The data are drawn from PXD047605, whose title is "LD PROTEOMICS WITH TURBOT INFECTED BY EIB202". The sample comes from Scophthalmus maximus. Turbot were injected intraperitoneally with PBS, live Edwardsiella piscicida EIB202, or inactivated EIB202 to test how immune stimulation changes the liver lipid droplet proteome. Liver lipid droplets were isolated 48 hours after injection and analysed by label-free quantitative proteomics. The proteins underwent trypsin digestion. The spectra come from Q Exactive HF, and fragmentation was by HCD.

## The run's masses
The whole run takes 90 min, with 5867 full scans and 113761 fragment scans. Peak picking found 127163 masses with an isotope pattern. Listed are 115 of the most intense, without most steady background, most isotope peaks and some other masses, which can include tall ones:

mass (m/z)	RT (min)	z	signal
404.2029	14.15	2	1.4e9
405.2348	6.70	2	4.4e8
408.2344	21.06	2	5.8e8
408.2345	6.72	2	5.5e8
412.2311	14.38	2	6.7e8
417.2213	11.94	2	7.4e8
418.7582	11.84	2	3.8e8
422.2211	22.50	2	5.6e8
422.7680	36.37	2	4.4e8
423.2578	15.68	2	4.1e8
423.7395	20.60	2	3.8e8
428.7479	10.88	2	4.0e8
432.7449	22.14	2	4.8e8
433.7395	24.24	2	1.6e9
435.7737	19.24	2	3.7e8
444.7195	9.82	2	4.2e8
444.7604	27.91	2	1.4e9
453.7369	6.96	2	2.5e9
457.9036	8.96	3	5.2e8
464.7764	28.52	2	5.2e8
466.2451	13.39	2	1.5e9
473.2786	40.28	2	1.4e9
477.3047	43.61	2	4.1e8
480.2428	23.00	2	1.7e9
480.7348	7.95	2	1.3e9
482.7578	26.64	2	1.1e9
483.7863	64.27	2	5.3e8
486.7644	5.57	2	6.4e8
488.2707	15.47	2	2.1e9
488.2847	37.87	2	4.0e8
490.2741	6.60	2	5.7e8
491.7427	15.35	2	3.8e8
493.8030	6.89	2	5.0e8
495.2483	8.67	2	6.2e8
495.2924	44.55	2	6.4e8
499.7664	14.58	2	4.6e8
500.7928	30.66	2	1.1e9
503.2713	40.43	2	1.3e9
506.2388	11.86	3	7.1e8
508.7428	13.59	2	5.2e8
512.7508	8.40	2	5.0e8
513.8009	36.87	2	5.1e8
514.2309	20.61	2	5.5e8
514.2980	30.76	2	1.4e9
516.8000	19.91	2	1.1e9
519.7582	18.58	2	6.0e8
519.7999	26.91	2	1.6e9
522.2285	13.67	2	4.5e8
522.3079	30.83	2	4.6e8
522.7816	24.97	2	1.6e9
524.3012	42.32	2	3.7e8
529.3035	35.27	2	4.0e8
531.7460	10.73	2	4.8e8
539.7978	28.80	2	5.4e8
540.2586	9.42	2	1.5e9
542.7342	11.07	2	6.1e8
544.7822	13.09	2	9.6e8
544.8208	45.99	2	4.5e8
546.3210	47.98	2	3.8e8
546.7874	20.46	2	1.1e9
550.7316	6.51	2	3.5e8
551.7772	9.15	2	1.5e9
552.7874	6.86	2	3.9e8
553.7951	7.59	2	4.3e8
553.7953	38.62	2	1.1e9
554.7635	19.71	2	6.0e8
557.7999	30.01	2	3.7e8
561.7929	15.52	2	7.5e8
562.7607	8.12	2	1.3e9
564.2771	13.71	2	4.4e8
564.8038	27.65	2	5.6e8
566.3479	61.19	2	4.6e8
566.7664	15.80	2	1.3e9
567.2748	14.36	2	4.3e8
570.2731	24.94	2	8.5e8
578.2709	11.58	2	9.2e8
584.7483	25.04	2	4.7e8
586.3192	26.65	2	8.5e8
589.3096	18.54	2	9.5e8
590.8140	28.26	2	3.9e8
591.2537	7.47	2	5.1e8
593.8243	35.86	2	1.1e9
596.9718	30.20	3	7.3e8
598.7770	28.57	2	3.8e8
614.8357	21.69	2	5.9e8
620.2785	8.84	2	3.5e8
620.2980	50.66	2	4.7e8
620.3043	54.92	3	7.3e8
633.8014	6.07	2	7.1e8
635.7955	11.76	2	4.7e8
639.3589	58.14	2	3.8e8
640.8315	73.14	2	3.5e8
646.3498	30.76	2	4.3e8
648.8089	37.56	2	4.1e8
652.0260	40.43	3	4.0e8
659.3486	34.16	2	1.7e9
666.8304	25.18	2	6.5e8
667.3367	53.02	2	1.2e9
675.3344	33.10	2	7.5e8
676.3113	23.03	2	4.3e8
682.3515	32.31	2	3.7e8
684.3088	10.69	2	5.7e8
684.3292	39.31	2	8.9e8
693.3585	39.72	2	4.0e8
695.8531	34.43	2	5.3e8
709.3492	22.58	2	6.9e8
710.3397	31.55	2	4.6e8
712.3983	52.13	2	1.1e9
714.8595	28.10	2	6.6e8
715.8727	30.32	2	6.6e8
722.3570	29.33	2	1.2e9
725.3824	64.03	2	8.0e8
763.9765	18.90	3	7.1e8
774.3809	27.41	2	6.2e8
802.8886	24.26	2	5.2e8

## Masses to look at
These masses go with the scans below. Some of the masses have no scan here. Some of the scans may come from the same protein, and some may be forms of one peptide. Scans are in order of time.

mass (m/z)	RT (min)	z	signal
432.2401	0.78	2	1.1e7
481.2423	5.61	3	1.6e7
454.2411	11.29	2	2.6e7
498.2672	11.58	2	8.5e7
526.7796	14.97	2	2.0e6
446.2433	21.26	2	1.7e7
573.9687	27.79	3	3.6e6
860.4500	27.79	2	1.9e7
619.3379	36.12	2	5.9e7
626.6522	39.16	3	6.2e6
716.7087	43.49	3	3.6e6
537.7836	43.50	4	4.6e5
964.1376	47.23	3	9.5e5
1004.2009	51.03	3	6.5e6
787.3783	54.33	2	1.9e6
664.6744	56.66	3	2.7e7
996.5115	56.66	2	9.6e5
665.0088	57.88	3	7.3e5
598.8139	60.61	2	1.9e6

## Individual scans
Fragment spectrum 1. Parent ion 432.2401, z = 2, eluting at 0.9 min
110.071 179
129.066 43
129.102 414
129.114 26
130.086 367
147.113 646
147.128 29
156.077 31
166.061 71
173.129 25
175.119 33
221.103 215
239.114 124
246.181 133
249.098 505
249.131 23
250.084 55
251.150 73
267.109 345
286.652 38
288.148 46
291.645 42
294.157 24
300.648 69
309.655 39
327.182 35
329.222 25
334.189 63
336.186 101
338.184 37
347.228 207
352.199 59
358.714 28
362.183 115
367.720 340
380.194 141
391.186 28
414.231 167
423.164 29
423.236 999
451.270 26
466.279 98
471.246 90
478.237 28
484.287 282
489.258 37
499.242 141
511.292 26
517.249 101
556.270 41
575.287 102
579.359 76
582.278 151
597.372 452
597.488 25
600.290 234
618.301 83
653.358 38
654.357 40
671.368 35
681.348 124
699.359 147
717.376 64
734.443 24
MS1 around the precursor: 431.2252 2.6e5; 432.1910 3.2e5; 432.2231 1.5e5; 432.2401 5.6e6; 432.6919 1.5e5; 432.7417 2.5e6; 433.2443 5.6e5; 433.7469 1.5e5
First choice: EHLHTVK
ID confidence: high, 99%
Protein: L-type lectin-like domain-containing protein (F2P81_016138, A0A2U9CFY4)
Ion assignments: y1 147.113, y2 246.181, y3 347.228, y4 484.287, y5 597.372, y6^2 367.720, b2 267.109, b3 380.194, b4 517.249, b5 618.301, b5^2 309.655, b6 717.376, y1-18 129.102, y1-17 130.086, y3-18 329.222, y4-18 466.279, y5-18 579.359, y6-18^2 358.714, b2-18 249.098, b3-18 362.183, b4-18 499.242, b5-18 600.290, b5-18^2 300.648, b6-18 699.359, a2 239.114, a3 352.199, a4 489.258, p-18^2 423.236, int HL 251.150, int HTV 338.184, Imm-H 110.071

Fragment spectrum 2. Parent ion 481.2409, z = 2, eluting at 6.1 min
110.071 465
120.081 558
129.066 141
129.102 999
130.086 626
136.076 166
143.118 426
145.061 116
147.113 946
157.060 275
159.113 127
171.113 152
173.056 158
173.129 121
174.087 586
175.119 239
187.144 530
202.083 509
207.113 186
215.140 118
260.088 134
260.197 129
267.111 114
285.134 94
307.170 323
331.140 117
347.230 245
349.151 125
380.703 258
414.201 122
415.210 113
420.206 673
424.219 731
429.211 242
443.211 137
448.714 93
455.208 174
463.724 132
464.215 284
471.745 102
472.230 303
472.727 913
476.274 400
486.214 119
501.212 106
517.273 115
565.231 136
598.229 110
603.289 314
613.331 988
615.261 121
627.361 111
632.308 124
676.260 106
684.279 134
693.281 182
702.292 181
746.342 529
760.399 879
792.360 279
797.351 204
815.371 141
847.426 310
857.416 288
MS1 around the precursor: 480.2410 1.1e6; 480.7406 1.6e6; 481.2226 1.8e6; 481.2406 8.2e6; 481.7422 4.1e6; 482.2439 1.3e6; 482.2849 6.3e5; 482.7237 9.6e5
First choice: NSFHESLK
ID confidence: high, 99%
Protein: L-type lectin-like domain-containing protein (F2P81_016138, A0A2U9CFY4)
Ion assignments: y1 147.113, y2 260.197, y3 347.230, y4 476.274, y5 613.331, y5^2 307.170, y6 760.399, y6^2 380.703, y7 847.426, y7^2 424.219, b2 202.083, b3 349.151, b4 486.214, b5 615.261, b6 702.292, b7 815.371, y1-18 129.102, y1-17 130.086, y7-18^2 415.210, b3-18 331.140, b5-17 598.229, b6-18 684.279, b7-18 797.351, a2 174.087, p-18^2 472.230, p-17^2 472.727, int HE 267.111, int FH 285.134, int SFHE 501.212, Imm-H 110.071, Imm-F 120.081

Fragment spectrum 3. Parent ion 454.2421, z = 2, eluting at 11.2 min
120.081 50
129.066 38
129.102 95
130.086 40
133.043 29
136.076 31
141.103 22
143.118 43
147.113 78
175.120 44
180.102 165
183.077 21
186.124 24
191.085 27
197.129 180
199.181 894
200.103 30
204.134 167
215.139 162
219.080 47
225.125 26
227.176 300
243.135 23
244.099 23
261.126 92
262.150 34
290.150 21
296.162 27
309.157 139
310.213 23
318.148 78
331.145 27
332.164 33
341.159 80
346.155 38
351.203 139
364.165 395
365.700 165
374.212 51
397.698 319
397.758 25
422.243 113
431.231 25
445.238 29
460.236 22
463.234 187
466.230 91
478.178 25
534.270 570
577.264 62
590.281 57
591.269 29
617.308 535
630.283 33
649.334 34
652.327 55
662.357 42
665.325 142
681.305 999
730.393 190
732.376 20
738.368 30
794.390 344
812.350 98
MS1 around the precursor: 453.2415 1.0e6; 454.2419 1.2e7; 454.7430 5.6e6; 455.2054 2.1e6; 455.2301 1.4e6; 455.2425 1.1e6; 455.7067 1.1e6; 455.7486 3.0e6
First choice: ILM[+15.9949]AVC[+57.0215]GK
ID confidence: high, 99%
Protein: Membrane-associated progesterone receptor component 1 (pgrmc1, A0A2U9B874)
Ion assignments: y1 147.113, y2 204.134, y3 364.165, y4 463.234, y5 534.270, y6 681.305, y6^2 341.159, y7 794.390, y7^2 397.698, b2 227.176, b3 374.212, y1-18 129.102, y1-17 130.086, y2-18 186.124, y3-18 346.155, y6-64 617.308, y6-64^2 309.157, y7-64 730.393, y7-64^2 365.700, b3-64 310.213, a2 199.181, p-64^2 422.243, p-18^2 445.238, int M[+15.9949]A-28 191.085, int M[+15.9949]A 219.080, int LM[+15.9949] 261.126, int M[+15.9949]AV 318.148, int AVC[+57.0215] 331.145, int LM[+15.9949]A 332.164, int LM[+15.9949]AV 431.231, int M[+15.9949]AVC[+57.0215] 478.178, Imm-C(cam) 133.043

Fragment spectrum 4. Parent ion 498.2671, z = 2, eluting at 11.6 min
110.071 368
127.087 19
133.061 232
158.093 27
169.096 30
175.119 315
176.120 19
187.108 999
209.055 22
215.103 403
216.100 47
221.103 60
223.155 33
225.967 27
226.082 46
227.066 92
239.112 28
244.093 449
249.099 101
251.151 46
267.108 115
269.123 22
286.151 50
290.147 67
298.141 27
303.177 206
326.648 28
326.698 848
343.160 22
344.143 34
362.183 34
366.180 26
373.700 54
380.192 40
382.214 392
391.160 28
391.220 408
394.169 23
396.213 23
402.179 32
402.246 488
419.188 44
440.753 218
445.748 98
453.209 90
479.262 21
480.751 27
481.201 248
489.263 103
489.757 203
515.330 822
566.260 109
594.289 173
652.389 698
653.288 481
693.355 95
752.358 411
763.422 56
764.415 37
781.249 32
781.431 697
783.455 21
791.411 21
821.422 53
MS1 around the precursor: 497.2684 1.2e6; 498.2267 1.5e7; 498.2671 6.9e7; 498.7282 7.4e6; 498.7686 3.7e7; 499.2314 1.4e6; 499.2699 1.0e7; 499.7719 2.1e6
First choice: DVEHLVQR
ID confidence: high, 99%
Protein: L-type lectin-like domain-containing protein (F2P81_016138, A0A2U9CFY4)
Ion assignments: y1 175.119, y2 303.177, y3 402.246, y4 515.330, y5 652.389, y5^2 326.698, y6 781.431, y6^2 391.220, y7^2 440.753, b2 215.103, b3 344.143, b4 481.201, b5 594.289, b6 693.355, b7 821.422, y1-17 158.093, y2-17 286.151, y6-18 763.422, y6-18^2 382.214, a2 187.108, a4 453.209, p-18^2 489.263, p-17^2 489.757, int HL-28 223.155, int EH-28 239.112, int EH-18 249.099, int HL 251.151, int EH 267.108, int EHL-18 362.183, int VEH 366.180, int EHL 380.192, int VEHL 479.262, Imm-H 110.071, y1+i 176.120

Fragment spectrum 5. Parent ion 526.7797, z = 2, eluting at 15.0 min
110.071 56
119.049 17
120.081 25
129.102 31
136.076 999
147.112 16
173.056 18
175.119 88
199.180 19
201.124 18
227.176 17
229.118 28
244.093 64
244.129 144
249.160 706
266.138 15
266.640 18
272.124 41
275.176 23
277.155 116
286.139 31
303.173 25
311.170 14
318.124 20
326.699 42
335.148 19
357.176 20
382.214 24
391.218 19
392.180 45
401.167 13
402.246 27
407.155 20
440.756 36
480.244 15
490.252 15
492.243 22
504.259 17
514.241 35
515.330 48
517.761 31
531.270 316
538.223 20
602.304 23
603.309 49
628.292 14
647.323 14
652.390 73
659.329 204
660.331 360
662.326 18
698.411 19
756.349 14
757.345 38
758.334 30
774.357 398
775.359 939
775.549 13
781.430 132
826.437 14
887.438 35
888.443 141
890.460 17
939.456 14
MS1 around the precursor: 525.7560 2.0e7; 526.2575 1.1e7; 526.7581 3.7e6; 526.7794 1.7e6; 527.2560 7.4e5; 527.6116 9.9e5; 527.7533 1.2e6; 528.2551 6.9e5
First choice: [+57.0215]-DVEHLVQR
ID confidence: very low, 25%
Other contenders: D[+57.0215]VEHLVQR (very low, 10%)
The fragments leave the site open.
Protein: L-type lectin-like domain-containing protein (F2P81_016138, A0A2U9CFY4), if the peptide is right
Ion assignments for the first candidate: y1 175.119, y2 303.173, y3 402.246, y4 515.330, y5 652.390, y5^2 326.699, y6 781.430, y6^2 391.218, y7^2 440.756, b1 173.056, b2 272.124, b3 401.167, b4 538.223, y6-18^2 382.214, a2 244.129, Imm-H 110.071

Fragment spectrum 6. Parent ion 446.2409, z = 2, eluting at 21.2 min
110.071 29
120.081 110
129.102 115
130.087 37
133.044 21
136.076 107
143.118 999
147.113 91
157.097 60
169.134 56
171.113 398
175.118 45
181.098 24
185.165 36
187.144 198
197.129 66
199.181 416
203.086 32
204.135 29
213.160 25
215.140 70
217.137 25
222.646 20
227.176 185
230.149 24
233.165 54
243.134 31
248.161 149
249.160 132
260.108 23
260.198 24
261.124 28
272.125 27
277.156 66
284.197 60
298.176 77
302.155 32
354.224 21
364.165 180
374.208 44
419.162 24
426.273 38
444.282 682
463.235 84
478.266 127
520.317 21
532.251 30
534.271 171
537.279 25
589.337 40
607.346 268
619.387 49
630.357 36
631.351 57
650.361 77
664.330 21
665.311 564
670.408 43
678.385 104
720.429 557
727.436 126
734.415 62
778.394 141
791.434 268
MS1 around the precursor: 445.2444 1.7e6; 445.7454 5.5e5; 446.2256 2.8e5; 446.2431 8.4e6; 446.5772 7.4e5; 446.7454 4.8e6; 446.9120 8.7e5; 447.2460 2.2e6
Compared with scan 3, this peptide measures about 16.00 Da lighter. Shared peaks include scan 3's b2, y1, y2, y3, y4 and y5. Moved by the same mass: that scan's y6 to 665.311, y7 to 778.394.
First choice: ILMAVC[+57.0215]GK
ID confidence: fairly high, 90%
Protein: Membrane-associated progesterone receptor component 1 (pgrmc1, A0A2U9B874)
Ion assignments: y1 147.113, y2 204.135, y3 364.165, y4 463.235, y5 534.271, y6 665.311, y7 778.394, b2 227.176, y1-18 129.102, y1-17 130.087, a2 199.181, int MAV 302.155, Imm-C(cam) 133.044
Probably mixed in: VGDVM[+15.9949]IIK/2 at m/z 445.75, with b2 157.097, y2 260.198, b3 272.125, y4 520.317, y5 619.387, y6 734.415, y7 791.434

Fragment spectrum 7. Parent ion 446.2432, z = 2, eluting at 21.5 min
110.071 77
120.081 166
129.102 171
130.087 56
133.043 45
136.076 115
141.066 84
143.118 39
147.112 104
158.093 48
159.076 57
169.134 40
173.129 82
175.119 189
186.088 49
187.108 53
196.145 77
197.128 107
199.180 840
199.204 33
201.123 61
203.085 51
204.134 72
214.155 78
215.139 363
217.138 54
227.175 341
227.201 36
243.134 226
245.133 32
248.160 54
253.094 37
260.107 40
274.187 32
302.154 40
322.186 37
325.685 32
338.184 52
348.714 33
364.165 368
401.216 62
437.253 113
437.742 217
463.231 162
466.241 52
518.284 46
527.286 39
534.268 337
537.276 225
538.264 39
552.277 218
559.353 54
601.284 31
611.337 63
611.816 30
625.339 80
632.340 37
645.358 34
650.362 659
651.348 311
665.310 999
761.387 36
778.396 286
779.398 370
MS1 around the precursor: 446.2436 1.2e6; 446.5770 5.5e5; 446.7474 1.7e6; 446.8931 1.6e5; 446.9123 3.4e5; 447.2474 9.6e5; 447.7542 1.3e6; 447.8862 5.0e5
The same precursor as scan 6 and at about the same time. Recurring here: that scan's b2, y1, y2, y3, y4, y5, y6 and y7.
First choice: ILMAVC[+57.0215]GK
ID confidence: high, 99%
Protein: Membrane-associated progesterone receptor component 1 (pgrmc1, A0A2U9B874)
Ion assignments: y1 147.112, y2 204.134, y3 364.165, y4 463.231, y5 534.268, y6 665.310, y7 778.396, b2 227.175, y1-18 129.102, y1-17 130.087, y2-17 187.108, a2 199.180, int MA 203.085, int LM-28 217.138, int LM 245.133, int VC[+57.0215] 260.107, int MAV 302.154, Imm-C(cam) 133.043

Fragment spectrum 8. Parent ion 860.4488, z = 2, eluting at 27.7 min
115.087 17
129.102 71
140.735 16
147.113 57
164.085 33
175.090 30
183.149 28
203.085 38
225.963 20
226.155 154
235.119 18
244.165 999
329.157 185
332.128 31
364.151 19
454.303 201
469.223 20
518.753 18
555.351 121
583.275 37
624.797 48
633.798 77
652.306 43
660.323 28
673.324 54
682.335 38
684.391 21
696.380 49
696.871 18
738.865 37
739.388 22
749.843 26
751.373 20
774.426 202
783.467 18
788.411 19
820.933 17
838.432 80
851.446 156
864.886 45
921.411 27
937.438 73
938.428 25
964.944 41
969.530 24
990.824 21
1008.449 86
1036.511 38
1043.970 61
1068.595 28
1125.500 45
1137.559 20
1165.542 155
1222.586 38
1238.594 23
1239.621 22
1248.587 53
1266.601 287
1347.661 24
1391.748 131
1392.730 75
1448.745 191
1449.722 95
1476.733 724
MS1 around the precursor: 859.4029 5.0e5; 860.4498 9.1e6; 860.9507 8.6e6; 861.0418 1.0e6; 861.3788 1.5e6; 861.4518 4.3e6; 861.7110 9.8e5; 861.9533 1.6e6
First choice: GDRPPEVGEVETPLPK
ID confidence: high, 99%
Protein: Membrane-associated progesterone receptor component 1 (pgrmc1, A0A2U9B874)
Ion assignments: y1 147.113, y2 244.165, y4 454.303, y5 555.351, y6 684.391, y7 783.467, y9 969.530, y10 1068.595, y13 1391.748, y13^2 696.380, y14^2 774.426, b3 329.157, b6 652.306, b7 751.373, b9 937.438, b9^2 469.223, b10 1036.511, b10^2 518.753, b11 1165.542, b11^2 583.275, b12 1266.601, b12^2 633.798, b13^2 682.335, b14 1476.733, b14^2 738.865, y1-18 129.102, y2-18 226.155, b12-18 1248.587, b12-18^2 624.797, b13-18^2 673.324, a11 1137.559, a12 1238.594, a14 1448.745, p-18^2 851.446

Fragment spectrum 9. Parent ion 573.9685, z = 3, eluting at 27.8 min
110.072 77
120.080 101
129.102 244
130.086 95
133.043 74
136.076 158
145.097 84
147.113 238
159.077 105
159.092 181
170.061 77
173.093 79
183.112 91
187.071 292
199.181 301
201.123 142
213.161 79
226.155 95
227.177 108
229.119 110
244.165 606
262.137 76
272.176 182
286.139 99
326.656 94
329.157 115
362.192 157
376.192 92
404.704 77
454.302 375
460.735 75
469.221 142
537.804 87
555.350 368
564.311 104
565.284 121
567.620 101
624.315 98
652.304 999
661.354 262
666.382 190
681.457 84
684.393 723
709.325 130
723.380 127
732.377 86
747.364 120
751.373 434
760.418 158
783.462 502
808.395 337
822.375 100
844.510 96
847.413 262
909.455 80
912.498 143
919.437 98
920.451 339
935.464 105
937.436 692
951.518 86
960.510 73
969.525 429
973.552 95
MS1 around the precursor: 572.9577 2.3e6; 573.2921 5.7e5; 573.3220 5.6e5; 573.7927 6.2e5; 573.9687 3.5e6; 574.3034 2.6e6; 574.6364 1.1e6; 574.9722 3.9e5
Same neutral mass as scan 8, at another charge and at about the same time. Shared peaks include scan 8's b9^2, y1, y2, y4, y5, y6, y7 and y9.
First choice: GDRPPEVGEVETPLPK
ID confidence: high, 99%
Protein: Membrane-associated progesterone receptor component 1 (pgrmc1, A0A2U9B874)
Ion assignments: y1 147.113, y2 244.165, y4 454.302, y5 555.350, y6 684.393, y7 783.462, y8 912.498, y9 969.525, b3 329.157, b5^2 262.137, b6 652.304, b6^2 326.656, b7 751.373, b7^2 376.192, b8 808.395, b8^2 404.704, b9 937.436, b9^2 469.221, y1-18 129.102, y1-17 130.086, y2-18 226.155, y6-18 666.382, y9-18 951.518, a7 723.380, int GE-28 159.077, int GE 187.071, int EV-28 201.123, int EV 229.119, int EVG 286.139

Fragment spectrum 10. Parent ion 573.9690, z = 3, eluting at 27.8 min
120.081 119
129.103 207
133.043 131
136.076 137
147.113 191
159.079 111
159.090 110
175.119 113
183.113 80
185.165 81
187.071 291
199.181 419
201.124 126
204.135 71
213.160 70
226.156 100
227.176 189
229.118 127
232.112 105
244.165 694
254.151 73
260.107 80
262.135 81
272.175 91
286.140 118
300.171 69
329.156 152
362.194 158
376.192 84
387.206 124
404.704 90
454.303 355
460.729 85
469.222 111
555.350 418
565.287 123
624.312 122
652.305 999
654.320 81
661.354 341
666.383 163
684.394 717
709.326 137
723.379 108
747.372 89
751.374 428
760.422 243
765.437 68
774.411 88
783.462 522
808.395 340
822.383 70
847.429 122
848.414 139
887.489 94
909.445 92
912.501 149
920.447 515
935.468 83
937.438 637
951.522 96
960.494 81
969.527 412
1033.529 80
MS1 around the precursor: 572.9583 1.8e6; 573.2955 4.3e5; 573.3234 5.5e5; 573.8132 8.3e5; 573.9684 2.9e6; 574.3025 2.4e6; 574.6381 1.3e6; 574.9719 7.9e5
Same precursor as scan 9 and at about the same time. Recurring here: scan 9's y1, y2, y4, y5, y6, y7, y8 and y9.
First choice: GDRPPEVGEVETPLPK
ID confidence: high, 99%
Protein: Membrane-associated progesterone receptor component 1 (pgrmc1, A0A2U9B874)
Ion assignments: y1 147.113, y2 244.165, y4 454.303, y5 555.350, y6 684.394, y7 783.462, y8 912.501, y9 969.527, b3 329.156, b5^2 262.135, b6 652.305, b7 751.374, b7^2 376.192, b8 808.395, b8^2 404.704, b9 937.438, b9^2 469.222, y1-18 129.103, y2-18 226.156, y6-18 666.383, y9-18 951.522, a6 624.312, a7 723.379, a9 909.445, int GE 187.071, int EV-28 201.124, int EV 229.118, int EVG 286.140

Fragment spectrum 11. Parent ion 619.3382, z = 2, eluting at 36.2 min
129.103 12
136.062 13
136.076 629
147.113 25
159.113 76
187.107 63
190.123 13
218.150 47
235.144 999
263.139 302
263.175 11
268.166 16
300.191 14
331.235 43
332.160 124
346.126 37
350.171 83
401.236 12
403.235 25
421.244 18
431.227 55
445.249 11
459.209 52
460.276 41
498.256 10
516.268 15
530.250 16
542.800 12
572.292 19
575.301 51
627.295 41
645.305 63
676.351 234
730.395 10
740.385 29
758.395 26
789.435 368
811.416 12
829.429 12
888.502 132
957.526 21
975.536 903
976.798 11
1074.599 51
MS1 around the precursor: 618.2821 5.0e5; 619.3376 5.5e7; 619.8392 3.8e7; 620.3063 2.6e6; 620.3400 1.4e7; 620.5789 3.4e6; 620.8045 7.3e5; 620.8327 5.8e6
First choice: YVSVITDEIAK
ID confidence: high, 99%
Protein: L-type lectin-like domain-containing protein (F2P81_016138, A0A2U9CFY4)
Ion assignments: y1 147.113, y2 218.150, y3 331.235, y4 460.276, y5 575.301, y6 676.351, y7 789.435, y8 888.502, y9 975.536, y10 1074.599, b2 263.139, b3 350.171, y1-18 129.103, y9-18 957.526, b3-18 332.160, b4-18 431.227, a2 235.144, int VS-28 159.113, int VS 187.107, int SVI 300.191, int TDE 346.126, int SVIT 401.236, int ITDE 459.209, Imm-Y 136.076

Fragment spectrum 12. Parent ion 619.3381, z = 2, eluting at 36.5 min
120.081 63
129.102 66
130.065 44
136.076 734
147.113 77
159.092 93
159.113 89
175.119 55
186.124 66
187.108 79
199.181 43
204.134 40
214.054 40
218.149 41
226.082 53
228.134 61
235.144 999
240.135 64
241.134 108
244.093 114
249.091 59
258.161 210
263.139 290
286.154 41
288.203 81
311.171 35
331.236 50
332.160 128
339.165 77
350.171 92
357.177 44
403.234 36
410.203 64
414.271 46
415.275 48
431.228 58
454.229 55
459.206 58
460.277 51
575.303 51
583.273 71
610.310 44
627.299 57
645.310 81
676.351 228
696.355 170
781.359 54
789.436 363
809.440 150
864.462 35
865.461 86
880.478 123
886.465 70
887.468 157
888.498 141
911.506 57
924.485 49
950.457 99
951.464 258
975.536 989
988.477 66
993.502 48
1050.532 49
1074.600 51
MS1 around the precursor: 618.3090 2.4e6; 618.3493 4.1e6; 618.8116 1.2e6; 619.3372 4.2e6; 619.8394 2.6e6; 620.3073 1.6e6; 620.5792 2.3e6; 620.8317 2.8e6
Same precursor as scan 11 and at about the same time. Shared peaks include that scan's y3, y4, y5, y6, y7, y8, y9 and y10.
First choice: YVSVITDEIAK
ID confidence: high, 99%
Protein: L-type lectin-like domain-containing protein (F2P81_016138, A0A2U9CFY4)
Ion assignments: y1 147.113, y2 218.149, y3 331.236, y4 460.277, y5 575.303, y6 676.351, y7 789.436, y8 888.498, y9 975.536, y10 1074.600, b2 263.139, b3 350.171, y1-18 129.102, b3-18 332.160, b4-18 431.228, a2 235.144, int VS-28 159.113, int VS 187.108, int ITDE 459.206, Imm-Y 136.076

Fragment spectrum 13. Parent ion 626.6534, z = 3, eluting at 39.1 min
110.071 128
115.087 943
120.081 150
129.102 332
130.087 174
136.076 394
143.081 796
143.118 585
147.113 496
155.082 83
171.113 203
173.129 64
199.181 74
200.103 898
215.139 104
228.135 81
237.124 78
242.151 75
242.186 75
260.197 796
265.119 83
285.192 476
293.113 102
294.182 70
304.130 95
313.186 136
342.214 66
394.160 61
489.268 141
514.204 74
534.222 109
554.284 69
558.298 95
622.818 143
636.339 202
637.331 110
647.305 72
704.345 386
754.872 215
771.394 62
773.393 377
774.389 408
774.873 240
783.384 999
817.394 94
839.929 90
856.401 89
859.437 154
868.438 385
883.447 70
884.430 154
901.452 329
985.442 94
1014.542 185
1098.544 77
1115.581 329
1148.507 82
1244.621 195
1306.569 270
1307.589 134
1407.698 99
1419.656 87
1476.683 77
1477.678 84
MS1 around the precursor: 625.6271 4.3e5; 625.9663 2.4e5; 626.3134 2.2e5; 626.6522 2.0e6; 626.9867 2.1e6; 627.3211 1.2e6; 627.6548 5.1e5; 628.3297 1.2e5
First choice: AAGLGTYETIQHFNDIK
ID confidence: high, 99%
Protein: L-type lectin-like domain-containing protein (F2P81_016138, A0A2U9CFY4)
Ion assignments: y1 147.113, y2 260.197, y4 489.268, y5 636.339, y6 773.393, y7 901.452, y8 1014.542, y9 1115.581, y9^2 558.298, y10 1244.621, y10^2 622.818, y11 1407.698, y11^2 704.345, y12^2 754.872, y13^2 783.384, y14^2 839.929, y15^2 868.438, b2 143.081, b3 200.103, b4 313.186, y1-18 129.102, y1-17 130.087, y2-18 242.186, y7-18 883.447, y7-17 884.430, y9-17 1098.544, y13-18^2 774.389, y13-17^2 774.873, y15-18^2 859.437, a2 115.087, a4 285.192, int GL-28 143.118, int GL 171.113, int TI 215.139, int GLG 228.135, int TY-28 237.124, int IQ 242.151, int TY 265.119, int YE 293.113, int TYE 394.160, int HFND 514.204, Imm-H 110.071, Imm-F 120.081, Imm-Y 136.076

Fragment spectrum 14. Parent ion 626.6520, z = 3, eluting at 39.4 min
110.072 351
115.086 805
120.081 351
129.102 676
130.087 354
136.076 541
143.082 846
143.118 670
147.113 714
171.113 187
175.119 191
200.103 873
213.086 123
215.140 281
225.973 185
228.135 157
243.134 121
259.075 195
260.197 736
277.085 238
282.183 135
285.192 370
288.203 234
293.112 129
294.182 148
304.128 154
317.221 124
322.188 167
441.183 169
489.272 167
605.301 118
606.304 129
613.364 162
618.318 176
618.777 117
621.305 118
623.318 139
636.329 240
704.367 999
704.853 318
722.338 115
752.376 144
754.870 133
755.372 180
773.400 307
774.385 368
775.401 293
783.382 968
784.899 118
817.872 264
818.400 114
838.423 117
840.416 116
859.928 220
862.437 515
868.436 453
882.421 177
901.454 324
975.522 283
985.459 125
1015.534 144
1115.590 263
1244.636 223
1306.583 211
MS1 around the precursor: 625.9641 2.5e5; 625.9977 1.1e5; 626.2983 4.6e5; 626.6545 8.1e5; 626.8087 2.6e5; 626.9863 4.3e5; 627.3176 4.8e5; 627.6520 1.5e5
Same precursor as scan 13 and at about the same time. Recurring here: that scan's y5, y6, y7, y9, y10, y12^2, y13^2 and y15^2.
First choice: AAGLGTYETIQHFNDIK
ID confidence: high, 99%
Protein: L-type lectin-like domain-containing protein (F2P81_016138, A0A2U9CFY4)
Ion assignments: y1 147.113, y2 260.197, y4 489.272, y5 636.329, y6 773.400, y7 901.454, y9 1115.590, y10 1244.636, y12^2 754.870, y13^2 783.382, y15^2 868.436, b2 143.082, b3 200.103, b14^2 752.376, y1-18 129.102, y1-17 130.087, y5-18 618.318, y6-18 755.372, y13-18^2 774.385, y15-17^2 859.928, a2 115.086, int GL-28 143.118, int GL 171.113, int TI 215.140, int GLG 228.135, int YE 293.112, Imm-H 110.072, Imm-F 120.081, Imm-Y 136.076

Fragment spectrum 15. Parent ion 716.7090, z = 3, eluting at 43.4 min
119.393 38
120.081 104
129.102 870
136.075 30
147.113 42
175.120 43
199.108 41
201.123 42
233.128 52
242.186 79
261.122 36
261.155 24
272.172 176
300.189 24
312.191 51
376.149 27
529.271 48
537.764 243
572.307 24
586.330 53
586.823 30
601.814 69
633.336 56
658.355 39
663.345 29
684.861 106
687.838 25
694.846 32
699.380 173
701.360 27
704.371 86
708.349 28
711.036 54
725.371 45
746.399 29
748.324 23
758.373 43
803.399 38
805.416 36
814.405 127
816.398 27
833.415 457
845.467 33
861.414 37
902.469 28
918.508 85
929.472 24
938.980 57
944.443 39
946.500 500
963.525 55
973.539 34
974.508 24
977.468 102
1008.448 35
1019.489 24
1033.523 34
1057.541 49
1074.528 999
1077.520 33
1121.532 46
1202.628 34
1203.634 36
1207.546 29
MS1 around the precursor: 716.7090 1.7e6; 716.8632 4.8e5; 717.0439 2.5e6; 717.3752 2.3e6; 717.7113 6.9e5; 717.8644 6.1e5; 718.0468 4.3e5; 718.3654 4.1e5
First choice: RDFTLAELKPYDGLQEPR
ID confidence: high, 99%
Protein: Membrane-associated progesterone receptor component 1 (pgrmc1, A0A2U9B874)
Ion assignments: y1 175.120, y2 272.172, y4 529.271, y6 699.380, y7 814.405, y8 977.468, y9 1074.528, y9^2 537.764, y10 1202.628, y10^2 601.814, y11^2 658.355, b5 633.336, b6 704.371, b7 833.415, b8 946.500, b10^2 586.330, b12^2 725.371, b16^2 938.980, b7-17 816.398, b8-17 929.472, a7 805.416, a8 918.508, p-17^3 711.036, int PY-28 233.128, int LK 242.186, int PY 261.122, int PYD 376.149, Imm-F 120.081, Imm-Y 136.075, y10+i 1203.634

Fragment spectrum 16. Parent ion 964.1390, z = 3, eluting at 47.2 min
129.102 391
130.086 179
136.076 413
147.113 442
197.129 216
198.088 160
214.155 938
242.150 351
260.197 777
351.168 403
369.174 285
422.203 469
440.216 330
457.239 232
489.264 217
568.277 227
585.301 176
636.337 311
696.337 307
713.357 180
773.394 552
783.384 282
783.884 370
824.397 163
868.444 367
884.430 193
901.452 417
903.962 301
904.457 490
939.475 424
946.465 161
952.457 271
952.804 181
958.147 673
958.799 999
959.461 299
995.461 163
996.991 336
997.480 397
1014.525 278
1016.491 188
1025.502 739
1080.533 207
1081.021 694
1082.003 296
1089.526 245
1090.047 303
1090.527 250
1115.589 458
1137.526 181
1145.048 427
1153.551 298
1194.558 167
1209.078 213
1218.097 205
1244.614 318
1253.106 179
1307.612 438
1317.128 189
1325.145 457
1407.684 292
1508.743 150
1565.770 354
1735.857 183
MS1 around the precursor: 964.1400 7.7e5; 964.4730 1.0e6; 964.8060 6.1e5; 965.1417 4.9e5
Relative to scan 13, this peptide measures about 1012.46 Da heavier. Shared peaks include that scan's y6, y7, y8, y9, y10, y11, y13^2 and y15^2.
First choice: QIGSAQQQGN[+0.9840]AAGLGTYETIQHFNDIK
ID confidence: high, 98%
Protein: L-type lectin-like domain-containing protein (F2P81_016138, A0A2U9CFY4)
Ion assignments: y1 147.113, y2 260.197, y4 489.264, y5 636.337, y6 773.394, y7 901.452, y8 1014.525, y9 1115.589, y10 1244.614, y11 1407.684, y12 1508.743, y13 1565.770, y13^2 783.384, y15 1735.857, y15^2 868.444, y16^2 903.962, y17^2 939.475, y18^2 996.991, y19^2 1025.502, y20^2 1089.526, y21^2 1153.551, y23^2 1253.106, y25^2 1325.145, b2 242.150, b5 457.239, b6 585.301, b7 713.357, y1-18 129.102, y1-17 130.086, y7-17 884.430, y19-18^2 1016.491, y20-18^2 1080.533, y20-17^2 1081.021, y21-17^2 1145.048, y22-17^2 1209.078, b4-17 369.174, b5-17 440.216, b6-17 568.277, b7-17 696.337, b8-17 824.397, b10-18 995.461, b12-18 1137.526, b13-18 1194.558, b14-18 1307.612, a2 214.155, p-18^3 958.147, Imm-Y 136.076, y13^2+i 783.884, y16^2+i 904.457

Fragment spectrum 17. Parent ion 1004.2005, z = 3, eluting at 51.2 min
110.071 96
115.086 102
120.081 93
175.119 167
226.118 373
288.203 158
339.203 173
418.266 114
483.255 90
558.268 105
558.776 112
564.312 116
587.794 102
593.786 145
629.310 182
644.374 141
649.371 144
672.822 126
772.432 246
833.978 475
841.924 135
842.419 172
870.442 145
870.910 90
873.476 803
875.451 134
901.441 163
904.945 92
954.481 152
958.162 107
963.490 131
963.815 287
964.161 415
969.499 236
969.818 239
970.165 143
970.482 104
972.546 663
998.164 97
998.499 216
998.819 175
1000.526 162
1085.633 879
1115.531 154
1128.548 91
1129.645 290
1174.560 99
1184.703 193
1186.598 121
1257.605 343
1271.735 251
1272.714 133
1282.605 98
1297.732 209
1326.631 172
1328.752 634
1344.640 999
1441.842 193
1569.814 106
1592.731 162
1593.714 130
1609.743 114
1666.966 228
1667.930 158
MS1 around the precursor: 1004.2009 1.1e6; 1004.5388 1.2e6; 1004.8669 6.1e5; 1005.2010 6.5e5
First choice: KGTNVESGQVDAASPQLGSVLVTQQEVLR
ID confidence: high, 99%
Protein: L-type lectin-like domain-containing protein (F2P81_016138, A0A2U9CFY4)
Ion assignments: y1 175.119, y2 288.203, y5 644.374, y6 772.432, y7 873.476, y8 972.546, y9 1085.633, y10 1184.703, y11 1271.735, y12 1328.752, y13 1441.842, y15 1666.966, y15^2 833.978, b9 901.441, b11 1115.531, b11^2 558.268, b12^2 593.786, b13 1257.605, b13^2 629.310, b14 1344.640, b14^2 672.822, b17^2 841.924, b18^2 870.442, b20^2 963.490, b5-17 483.255, b14-18 1326.631, b19-18^2 904.945, b20-18^2 954.481, int PQ 226.118, int PQL 339.203, b17^2+i 842.419

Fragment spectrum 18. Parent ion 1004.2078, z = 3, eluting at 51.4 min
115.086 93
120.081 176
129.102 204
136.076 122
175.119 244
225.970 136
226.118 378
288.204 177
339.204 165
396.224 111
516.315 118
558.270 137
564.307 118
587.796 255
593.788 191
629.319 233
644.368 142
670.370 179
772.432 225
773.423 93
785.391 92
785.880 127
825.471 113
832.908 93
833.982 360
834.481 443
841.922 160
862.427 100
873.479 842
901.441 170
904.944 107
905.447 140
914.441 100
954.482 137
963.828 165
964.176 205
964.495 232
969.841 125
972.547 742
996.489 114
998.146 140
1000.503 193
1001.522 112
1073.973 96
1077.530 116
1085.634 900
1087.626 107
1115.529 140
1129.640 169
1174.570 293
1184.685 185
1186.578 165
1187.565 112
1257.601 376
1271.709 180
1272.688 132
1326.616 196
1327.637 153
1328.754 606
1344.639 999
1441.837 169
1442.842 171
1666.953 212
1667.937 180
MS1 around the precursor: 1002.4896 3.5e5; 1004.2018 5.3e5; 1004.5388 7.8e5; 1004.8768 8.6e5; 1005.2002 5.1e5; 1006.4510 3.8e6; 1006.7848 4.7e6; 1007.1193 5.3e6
The same precursor as scan 17 and at about the same time. The peaks in common include scan 17's y7, y8, y9, y10, y12, y13, y15 and y15^2.
First choice: KGTNVESGQVDAASPQLGSVLVTQQEVLR
ID confidence: fairly high, 90%
Protein: L-type lectin-like domain-containing protein (F2P81_016138, A0A2U9CFY4)
Ion assignments: y1 175.119, y2 288.204, y4 516.315, y5 644.368, y6 772.432, y7 873.479, y8 972.547, y9 1085.634, y10 1184.685, y12 1328.754, y13 1441.837, y15 1666.953, y15^2 833.982, b6 629.319, b9 901.441, b10 1000.503, b11 1115.529, b11^2 558.270, b12 1186.578, b12^2 593.788, b13 1257.601, b14 1344.639, b16^2 785.391, b17^2 841.922, y15-17^2 825.471, b14-18 1326.616, b17-18^2 832.908, b19-18^2 904.944, b19-17^2 905.447, b20-18^2 954.482, int PQ 226.118, int PQL 339.204, int PQLG 396.224, y15^2+i 834.481, y13+i 1442.842

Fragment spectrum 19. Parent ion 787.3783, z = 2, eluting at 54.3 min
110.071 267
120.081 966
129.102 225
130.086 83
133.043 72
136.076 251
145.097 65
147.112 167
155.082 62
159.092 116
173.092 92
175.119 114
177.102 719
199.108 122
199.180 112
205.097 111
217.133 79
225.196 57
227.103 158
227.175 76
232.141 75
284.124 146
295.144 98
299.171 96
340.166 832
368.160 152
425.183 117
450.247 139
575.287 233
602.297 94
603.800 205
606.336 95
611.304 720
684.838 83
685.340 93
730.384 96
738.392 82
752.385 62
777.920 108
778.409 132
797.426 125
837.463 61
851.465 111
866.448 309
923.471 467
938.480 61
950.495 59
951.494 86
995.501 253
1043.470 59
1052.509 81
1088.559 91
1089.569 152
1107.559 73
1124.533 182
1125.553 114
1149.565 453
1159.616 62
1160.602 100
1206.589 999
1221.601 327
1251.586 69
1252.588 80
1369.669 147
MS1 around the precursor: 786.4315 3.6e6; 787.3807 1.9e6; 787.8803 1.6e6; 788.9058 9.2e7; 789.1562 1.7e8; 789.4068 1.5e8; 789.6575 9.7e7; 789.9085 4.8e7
First choice: [+57.0215]-FYGPEGPYGVFAGR
ID confidence: medium, 80%
Protein: Membrane-associated progesterone receptor component 1 (pgrmc1, A0A2U9B874), if the peptide is right
Ion assignments: y1 175.119, y2 232.141, y4 450.247, y6 606.336, y8 866.448, y9 923.471, y10 1052.509, y11 1149.565, y11^2 575.287, y12 1206.589, y12^2 603.800, y13 1369.669, y13^2 685.340, b1 205.097, b2 368.160, b3 425.183, y7-17 752.385, a1 177.102, a2 340.166, int GP 155.082, int PE-28 199.108, int PE 227.103, int GPE 284.124, Imm-F 120.081, Imm-Y 136.076

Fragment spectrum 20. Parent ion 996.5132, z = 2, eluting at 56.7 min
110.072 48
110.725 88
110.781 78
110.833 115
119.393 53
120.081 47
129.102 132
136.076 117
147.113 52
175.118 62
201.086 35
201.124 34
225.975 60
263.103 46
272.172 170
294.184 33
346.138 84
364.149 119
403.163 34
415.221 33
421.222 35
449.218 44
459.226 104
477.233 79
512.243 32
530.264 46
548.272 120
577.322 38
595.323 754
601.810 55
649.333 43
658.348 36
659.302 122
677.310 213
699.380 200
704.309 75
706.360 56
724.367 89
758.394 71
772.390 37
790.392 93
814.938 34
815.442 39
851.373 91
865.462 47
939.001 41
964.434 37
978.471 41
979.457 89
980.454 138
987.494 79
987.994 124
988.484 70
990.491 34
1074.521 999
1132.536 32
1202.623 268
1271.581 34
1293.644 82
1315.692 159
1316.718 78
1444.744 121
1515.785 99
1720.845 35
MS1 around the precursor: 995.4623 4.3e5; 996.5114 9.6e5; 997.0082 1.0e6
Compared with scan 15, the neutral mass is about 156.09 Da lighter. Recurring here: scan 15's y1, y2, y6, y9, y10, y10^2 and y11^2. Shifted by that mass: that scan's b5 to 477.233 (b4 here), b6 to 548.272 (b5 here), b7 to 677.310 (b6 here), b8 to 790.392 (b7 here).
First choice: DFTLAELKPYDGLQEPR
ID confidence: fairly high, 90%
Protein: Membrane-associated progesterone receptor component 1 (pgrmc1, A0A2U9B874)
Ion assignments: y1 175.118, y2 272.172, y6 699.380, y9 1074.521, y10 1202.623, y10^2 601.810, y11 1315.692, y11^2 658.348, y12 1444.744, y13 1515.785, y13^2 758.394, y14^2 814.938, y15^2 865.462, y16^2 939.001, b2 263.103, b3 364.149, b4 477.233, b5 548.272, b6 677.310, b7 790.392, b11 1293.644, b15 1720.845, y4-17 512.243, b3-18 346.138, b4-18 459.226, b5-18 530.264, b6-18 659.302, b7-18 772.390, p-18^2 987.494, p-17^2 987.994, int AE 201.086, int TLAE 415.221, Imm-F 120.081, Imm-Y 136.076, y14^2+i 815.442

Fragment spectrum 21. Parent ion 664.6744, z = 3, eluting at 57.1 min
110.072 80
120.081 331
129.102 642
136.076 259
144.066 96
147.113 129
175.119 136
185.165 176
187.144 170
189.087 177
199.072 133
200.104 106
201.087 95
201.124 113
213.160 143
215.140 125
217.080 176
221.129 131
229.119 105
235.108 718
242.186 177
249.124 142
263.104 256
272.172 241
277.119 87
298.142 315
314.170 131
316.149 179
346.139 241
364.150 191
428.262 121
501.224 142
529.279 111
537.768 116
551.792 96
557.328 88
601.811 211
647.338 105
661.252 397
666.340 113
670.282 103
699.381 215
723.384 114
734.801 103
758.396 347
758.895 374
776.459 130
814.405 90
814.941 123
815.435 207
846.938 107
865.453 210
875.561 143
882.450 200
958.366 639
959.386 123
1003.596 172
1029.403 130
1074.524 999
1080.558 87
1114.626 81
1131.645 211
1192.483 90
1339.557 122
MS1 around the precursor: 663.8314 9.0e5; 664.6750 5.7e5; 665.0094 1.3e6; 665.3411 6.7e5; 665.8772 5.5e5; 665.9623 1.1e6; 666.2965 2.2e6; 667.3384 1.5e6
Same neutral mass as scan 20, in a different charge state and at about the same time. Recurring here: that scan's y1, y2, y6, y9, y10^2, y13^2, y14^2 and y15^2.
First choice: DFTLAELKPYDGLQEPR
ID confidence: high, 99%
Protein: Membrane-associated progesterone receptor component 1 (pgrmc1, A0A2U9B874)
Ion assignments: y1 175.119, y2 272.172, y4 529.279, y6 699.381, y7 814.405, y9 1074.524, y9^2 537.768, y10^2 601.811, y13^2 758.396, y14^2 814.941, y15^2 865.453, b2 263.104, b3 364.150, b3-18 346.139, a2 235.108, int LAE 314.170, Imm-F 120.081, Imm-Y 136.076, y13^2+i 758.895

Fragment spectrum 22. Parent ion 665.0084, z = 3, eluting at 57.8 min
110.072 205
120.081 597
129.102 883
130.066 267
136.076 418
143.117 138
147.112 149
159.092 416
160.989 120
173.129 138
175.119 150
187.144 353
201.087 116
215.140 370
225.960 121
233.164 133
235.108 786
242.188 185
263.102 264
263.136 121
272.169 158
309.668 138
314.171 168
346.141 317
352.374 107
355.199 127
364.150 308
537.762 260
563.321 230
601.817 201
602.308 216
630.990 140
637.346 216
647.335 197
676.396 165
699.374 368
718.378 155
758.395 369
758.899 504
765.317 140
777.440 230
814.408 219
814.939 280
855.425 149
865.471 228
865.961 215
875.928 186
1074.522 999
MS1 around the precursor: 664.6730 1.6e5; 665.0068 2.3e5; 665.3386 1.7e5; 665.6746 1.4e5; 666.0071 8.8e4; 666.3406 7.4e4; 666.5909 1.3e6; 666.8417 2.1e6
First choice: DFTLAELKPYDGLQEPR with an M+1 precursor
ID confidence: high, 99%
Protein: Membrane-associated progesterone receptor component 1 (pgrmc1, A0A2U9B874)
Ion assignments: y1 175.119, y2 272.169, y6 699.374, y7 814.408, y9 1074.522, y9^2 537.762, y10^2 601.817, y13^2 758.395, y14^2 814.939, y15^2 865.471, b2 263.102, b3 364.150, b3-18 346.141, a2 235.108, int TL-28 187.144, int AE 201.087, int TL 215.140, int LK 242.188, int LAE 314.171, Imm-F 120.081, Imm-Y 136.076, y13^2+i 758.899

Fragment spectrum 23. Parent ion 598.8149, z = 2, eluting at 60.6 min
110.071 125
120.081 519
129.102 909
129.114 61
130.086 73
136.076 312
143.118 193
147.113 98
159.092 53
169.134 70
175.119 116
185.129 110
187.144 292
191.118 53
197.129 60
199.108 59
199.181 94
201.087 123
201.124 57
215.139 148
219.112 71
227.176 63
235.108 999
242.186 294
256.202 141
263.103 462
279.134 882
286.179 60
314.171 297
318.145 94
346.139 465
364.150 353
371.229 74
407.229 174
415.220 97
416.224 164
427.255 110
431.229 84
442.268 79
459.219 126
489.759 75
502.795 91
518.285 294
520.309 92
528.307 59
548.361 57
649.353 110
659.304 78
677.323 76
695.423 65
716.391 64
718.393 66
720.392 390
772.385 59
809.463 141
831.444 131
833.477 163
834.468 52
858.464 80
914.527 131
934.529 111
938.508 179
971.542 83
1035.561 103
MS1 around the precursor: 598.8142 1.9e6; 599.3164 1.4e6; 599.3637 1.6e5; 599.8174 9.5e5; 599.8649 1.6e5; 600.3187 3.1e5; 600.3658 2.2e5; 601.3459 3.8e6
Relative to scan 21, this peptide measures about 795.39 Da lighter. Recurring here: that scan's b2 and b3. Moved by the same mass: scan 21's y9 to 279.134 (y2 here).
First choice: DFTLAELKPY
ID confidence: high, 99%
Protein: Membrane-associated progesterone receptor component 1 (pgrmc1, A0A2U9B874)
Ion assignments: y2 279.134, y3 407.229, y4 520.309, y5 649.353, y6 720.392, y7 833.477, y8 934.529, b2 263.103, b3 364.150, b3-18 346.139, b4-18 459.219, b6-18 659.304, b7-18 772.385, a2 235.108, int LA 185.129, int TL-28 187.144, int TL-18 197.129, int AE 201.087, int TL 215.139, int LK 242.186, int TLA 286.179, int LAE 314.171, int ELK 371.229, int TLAE 415.220, int LAEL 427.255, int AELK 442.268, Imm-F 120.081, Imm-Y 136.076

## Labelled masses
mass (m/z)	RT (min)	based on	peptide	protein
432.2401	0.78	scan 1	EHLHTVK	L-type lectin-like domain-containing protein (A0A2U9CFY4)
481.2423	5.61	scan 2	NSFHESLK	L-type lectin-like domain-containing protein (A0A2U9CFY4)
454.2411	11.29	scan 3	ILM[+15.9949]AVC[+57.0215]GK	pgrmc1
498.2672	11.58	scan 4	DVEHLVQR	L-type lectin-like domain-containing protein (A0A2U9CFY4)
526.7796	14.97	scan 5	[+57.0215]-DVEHLVQR (only a guess)	L-type lectin-like domain-containing protein (A0A2U9CFY4), if the peptide is right
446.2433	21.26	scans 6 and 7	ILMAVC[+57.0215]GK	pgrmc1
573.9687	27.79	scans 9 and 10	GDRPPEVGEVETPLPK	pgrmc1
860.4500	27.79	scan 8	GDRPPEVGEVETPLPK	pgrmc1
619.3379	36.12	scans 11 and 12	YVSVITDEIAK	L-type lectin-like domain-containing protein (A0A2U9CFY4)
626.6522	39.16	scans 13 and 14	AAGLGTYETIQHFNDIK	L-type lectin-like domain-containing protein (A0A2U9CFY4)
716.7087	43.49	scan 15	RDFTLAELKPYDGLQEPR	pgrmc1
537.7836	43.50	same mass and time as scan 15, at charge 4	RDFTLAELKPYDGLQEPR	pgrmc1
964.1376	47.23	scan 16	QIGSAQQQGN[+0.9840]AAGLGTYETIQHFNDIK	L-type lectin-like domain-containing protein (A0A2U9CFY4)
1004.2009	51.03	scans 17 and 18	KGTNVESGQVDAASPQLGSVLVTQQEVLR	L-type lectin-like domain-containing protein (A0A2U9CFY4)
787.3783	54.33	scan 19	[+57.0215]-FYGPEGPYGVFAGR (uncertain)	pgrmc1, if the peptide is right
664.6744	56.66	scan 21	DFTLAELKPYDGLQEPR	pgrmc1
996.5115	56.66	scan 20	DFTLAELKPYDGLQEPR	pgrmc1
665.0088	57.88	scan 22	DFTLAELKPYDGLQEPR with an M+1 precursor	pgrmc1
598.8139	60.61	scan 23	DFTLAELKPY	pgrmc1

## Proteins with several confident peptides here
- Scans 1, 2, 4, 11, 12, 13, 14, 16, 17 and 18: 7 peptides of L-type lectin-like domain-containing protein (F2P81_016138, A0A2U9CFY4). These scans cover residues 364-403, 410-451 and 453-460 of its 516 residues. Scan 5 may belong here too.
- Scans 3, 6, 7, 8, 9, 10, 15, 20, 21, 22 and 23: 5 peptides of Membrane-associated progesterone receptor component 1 (pgrmc1, A0A2U9B874). These scans cover residues 41-56 and 60-85 of its 181 residues. Scan 19 may belong here too.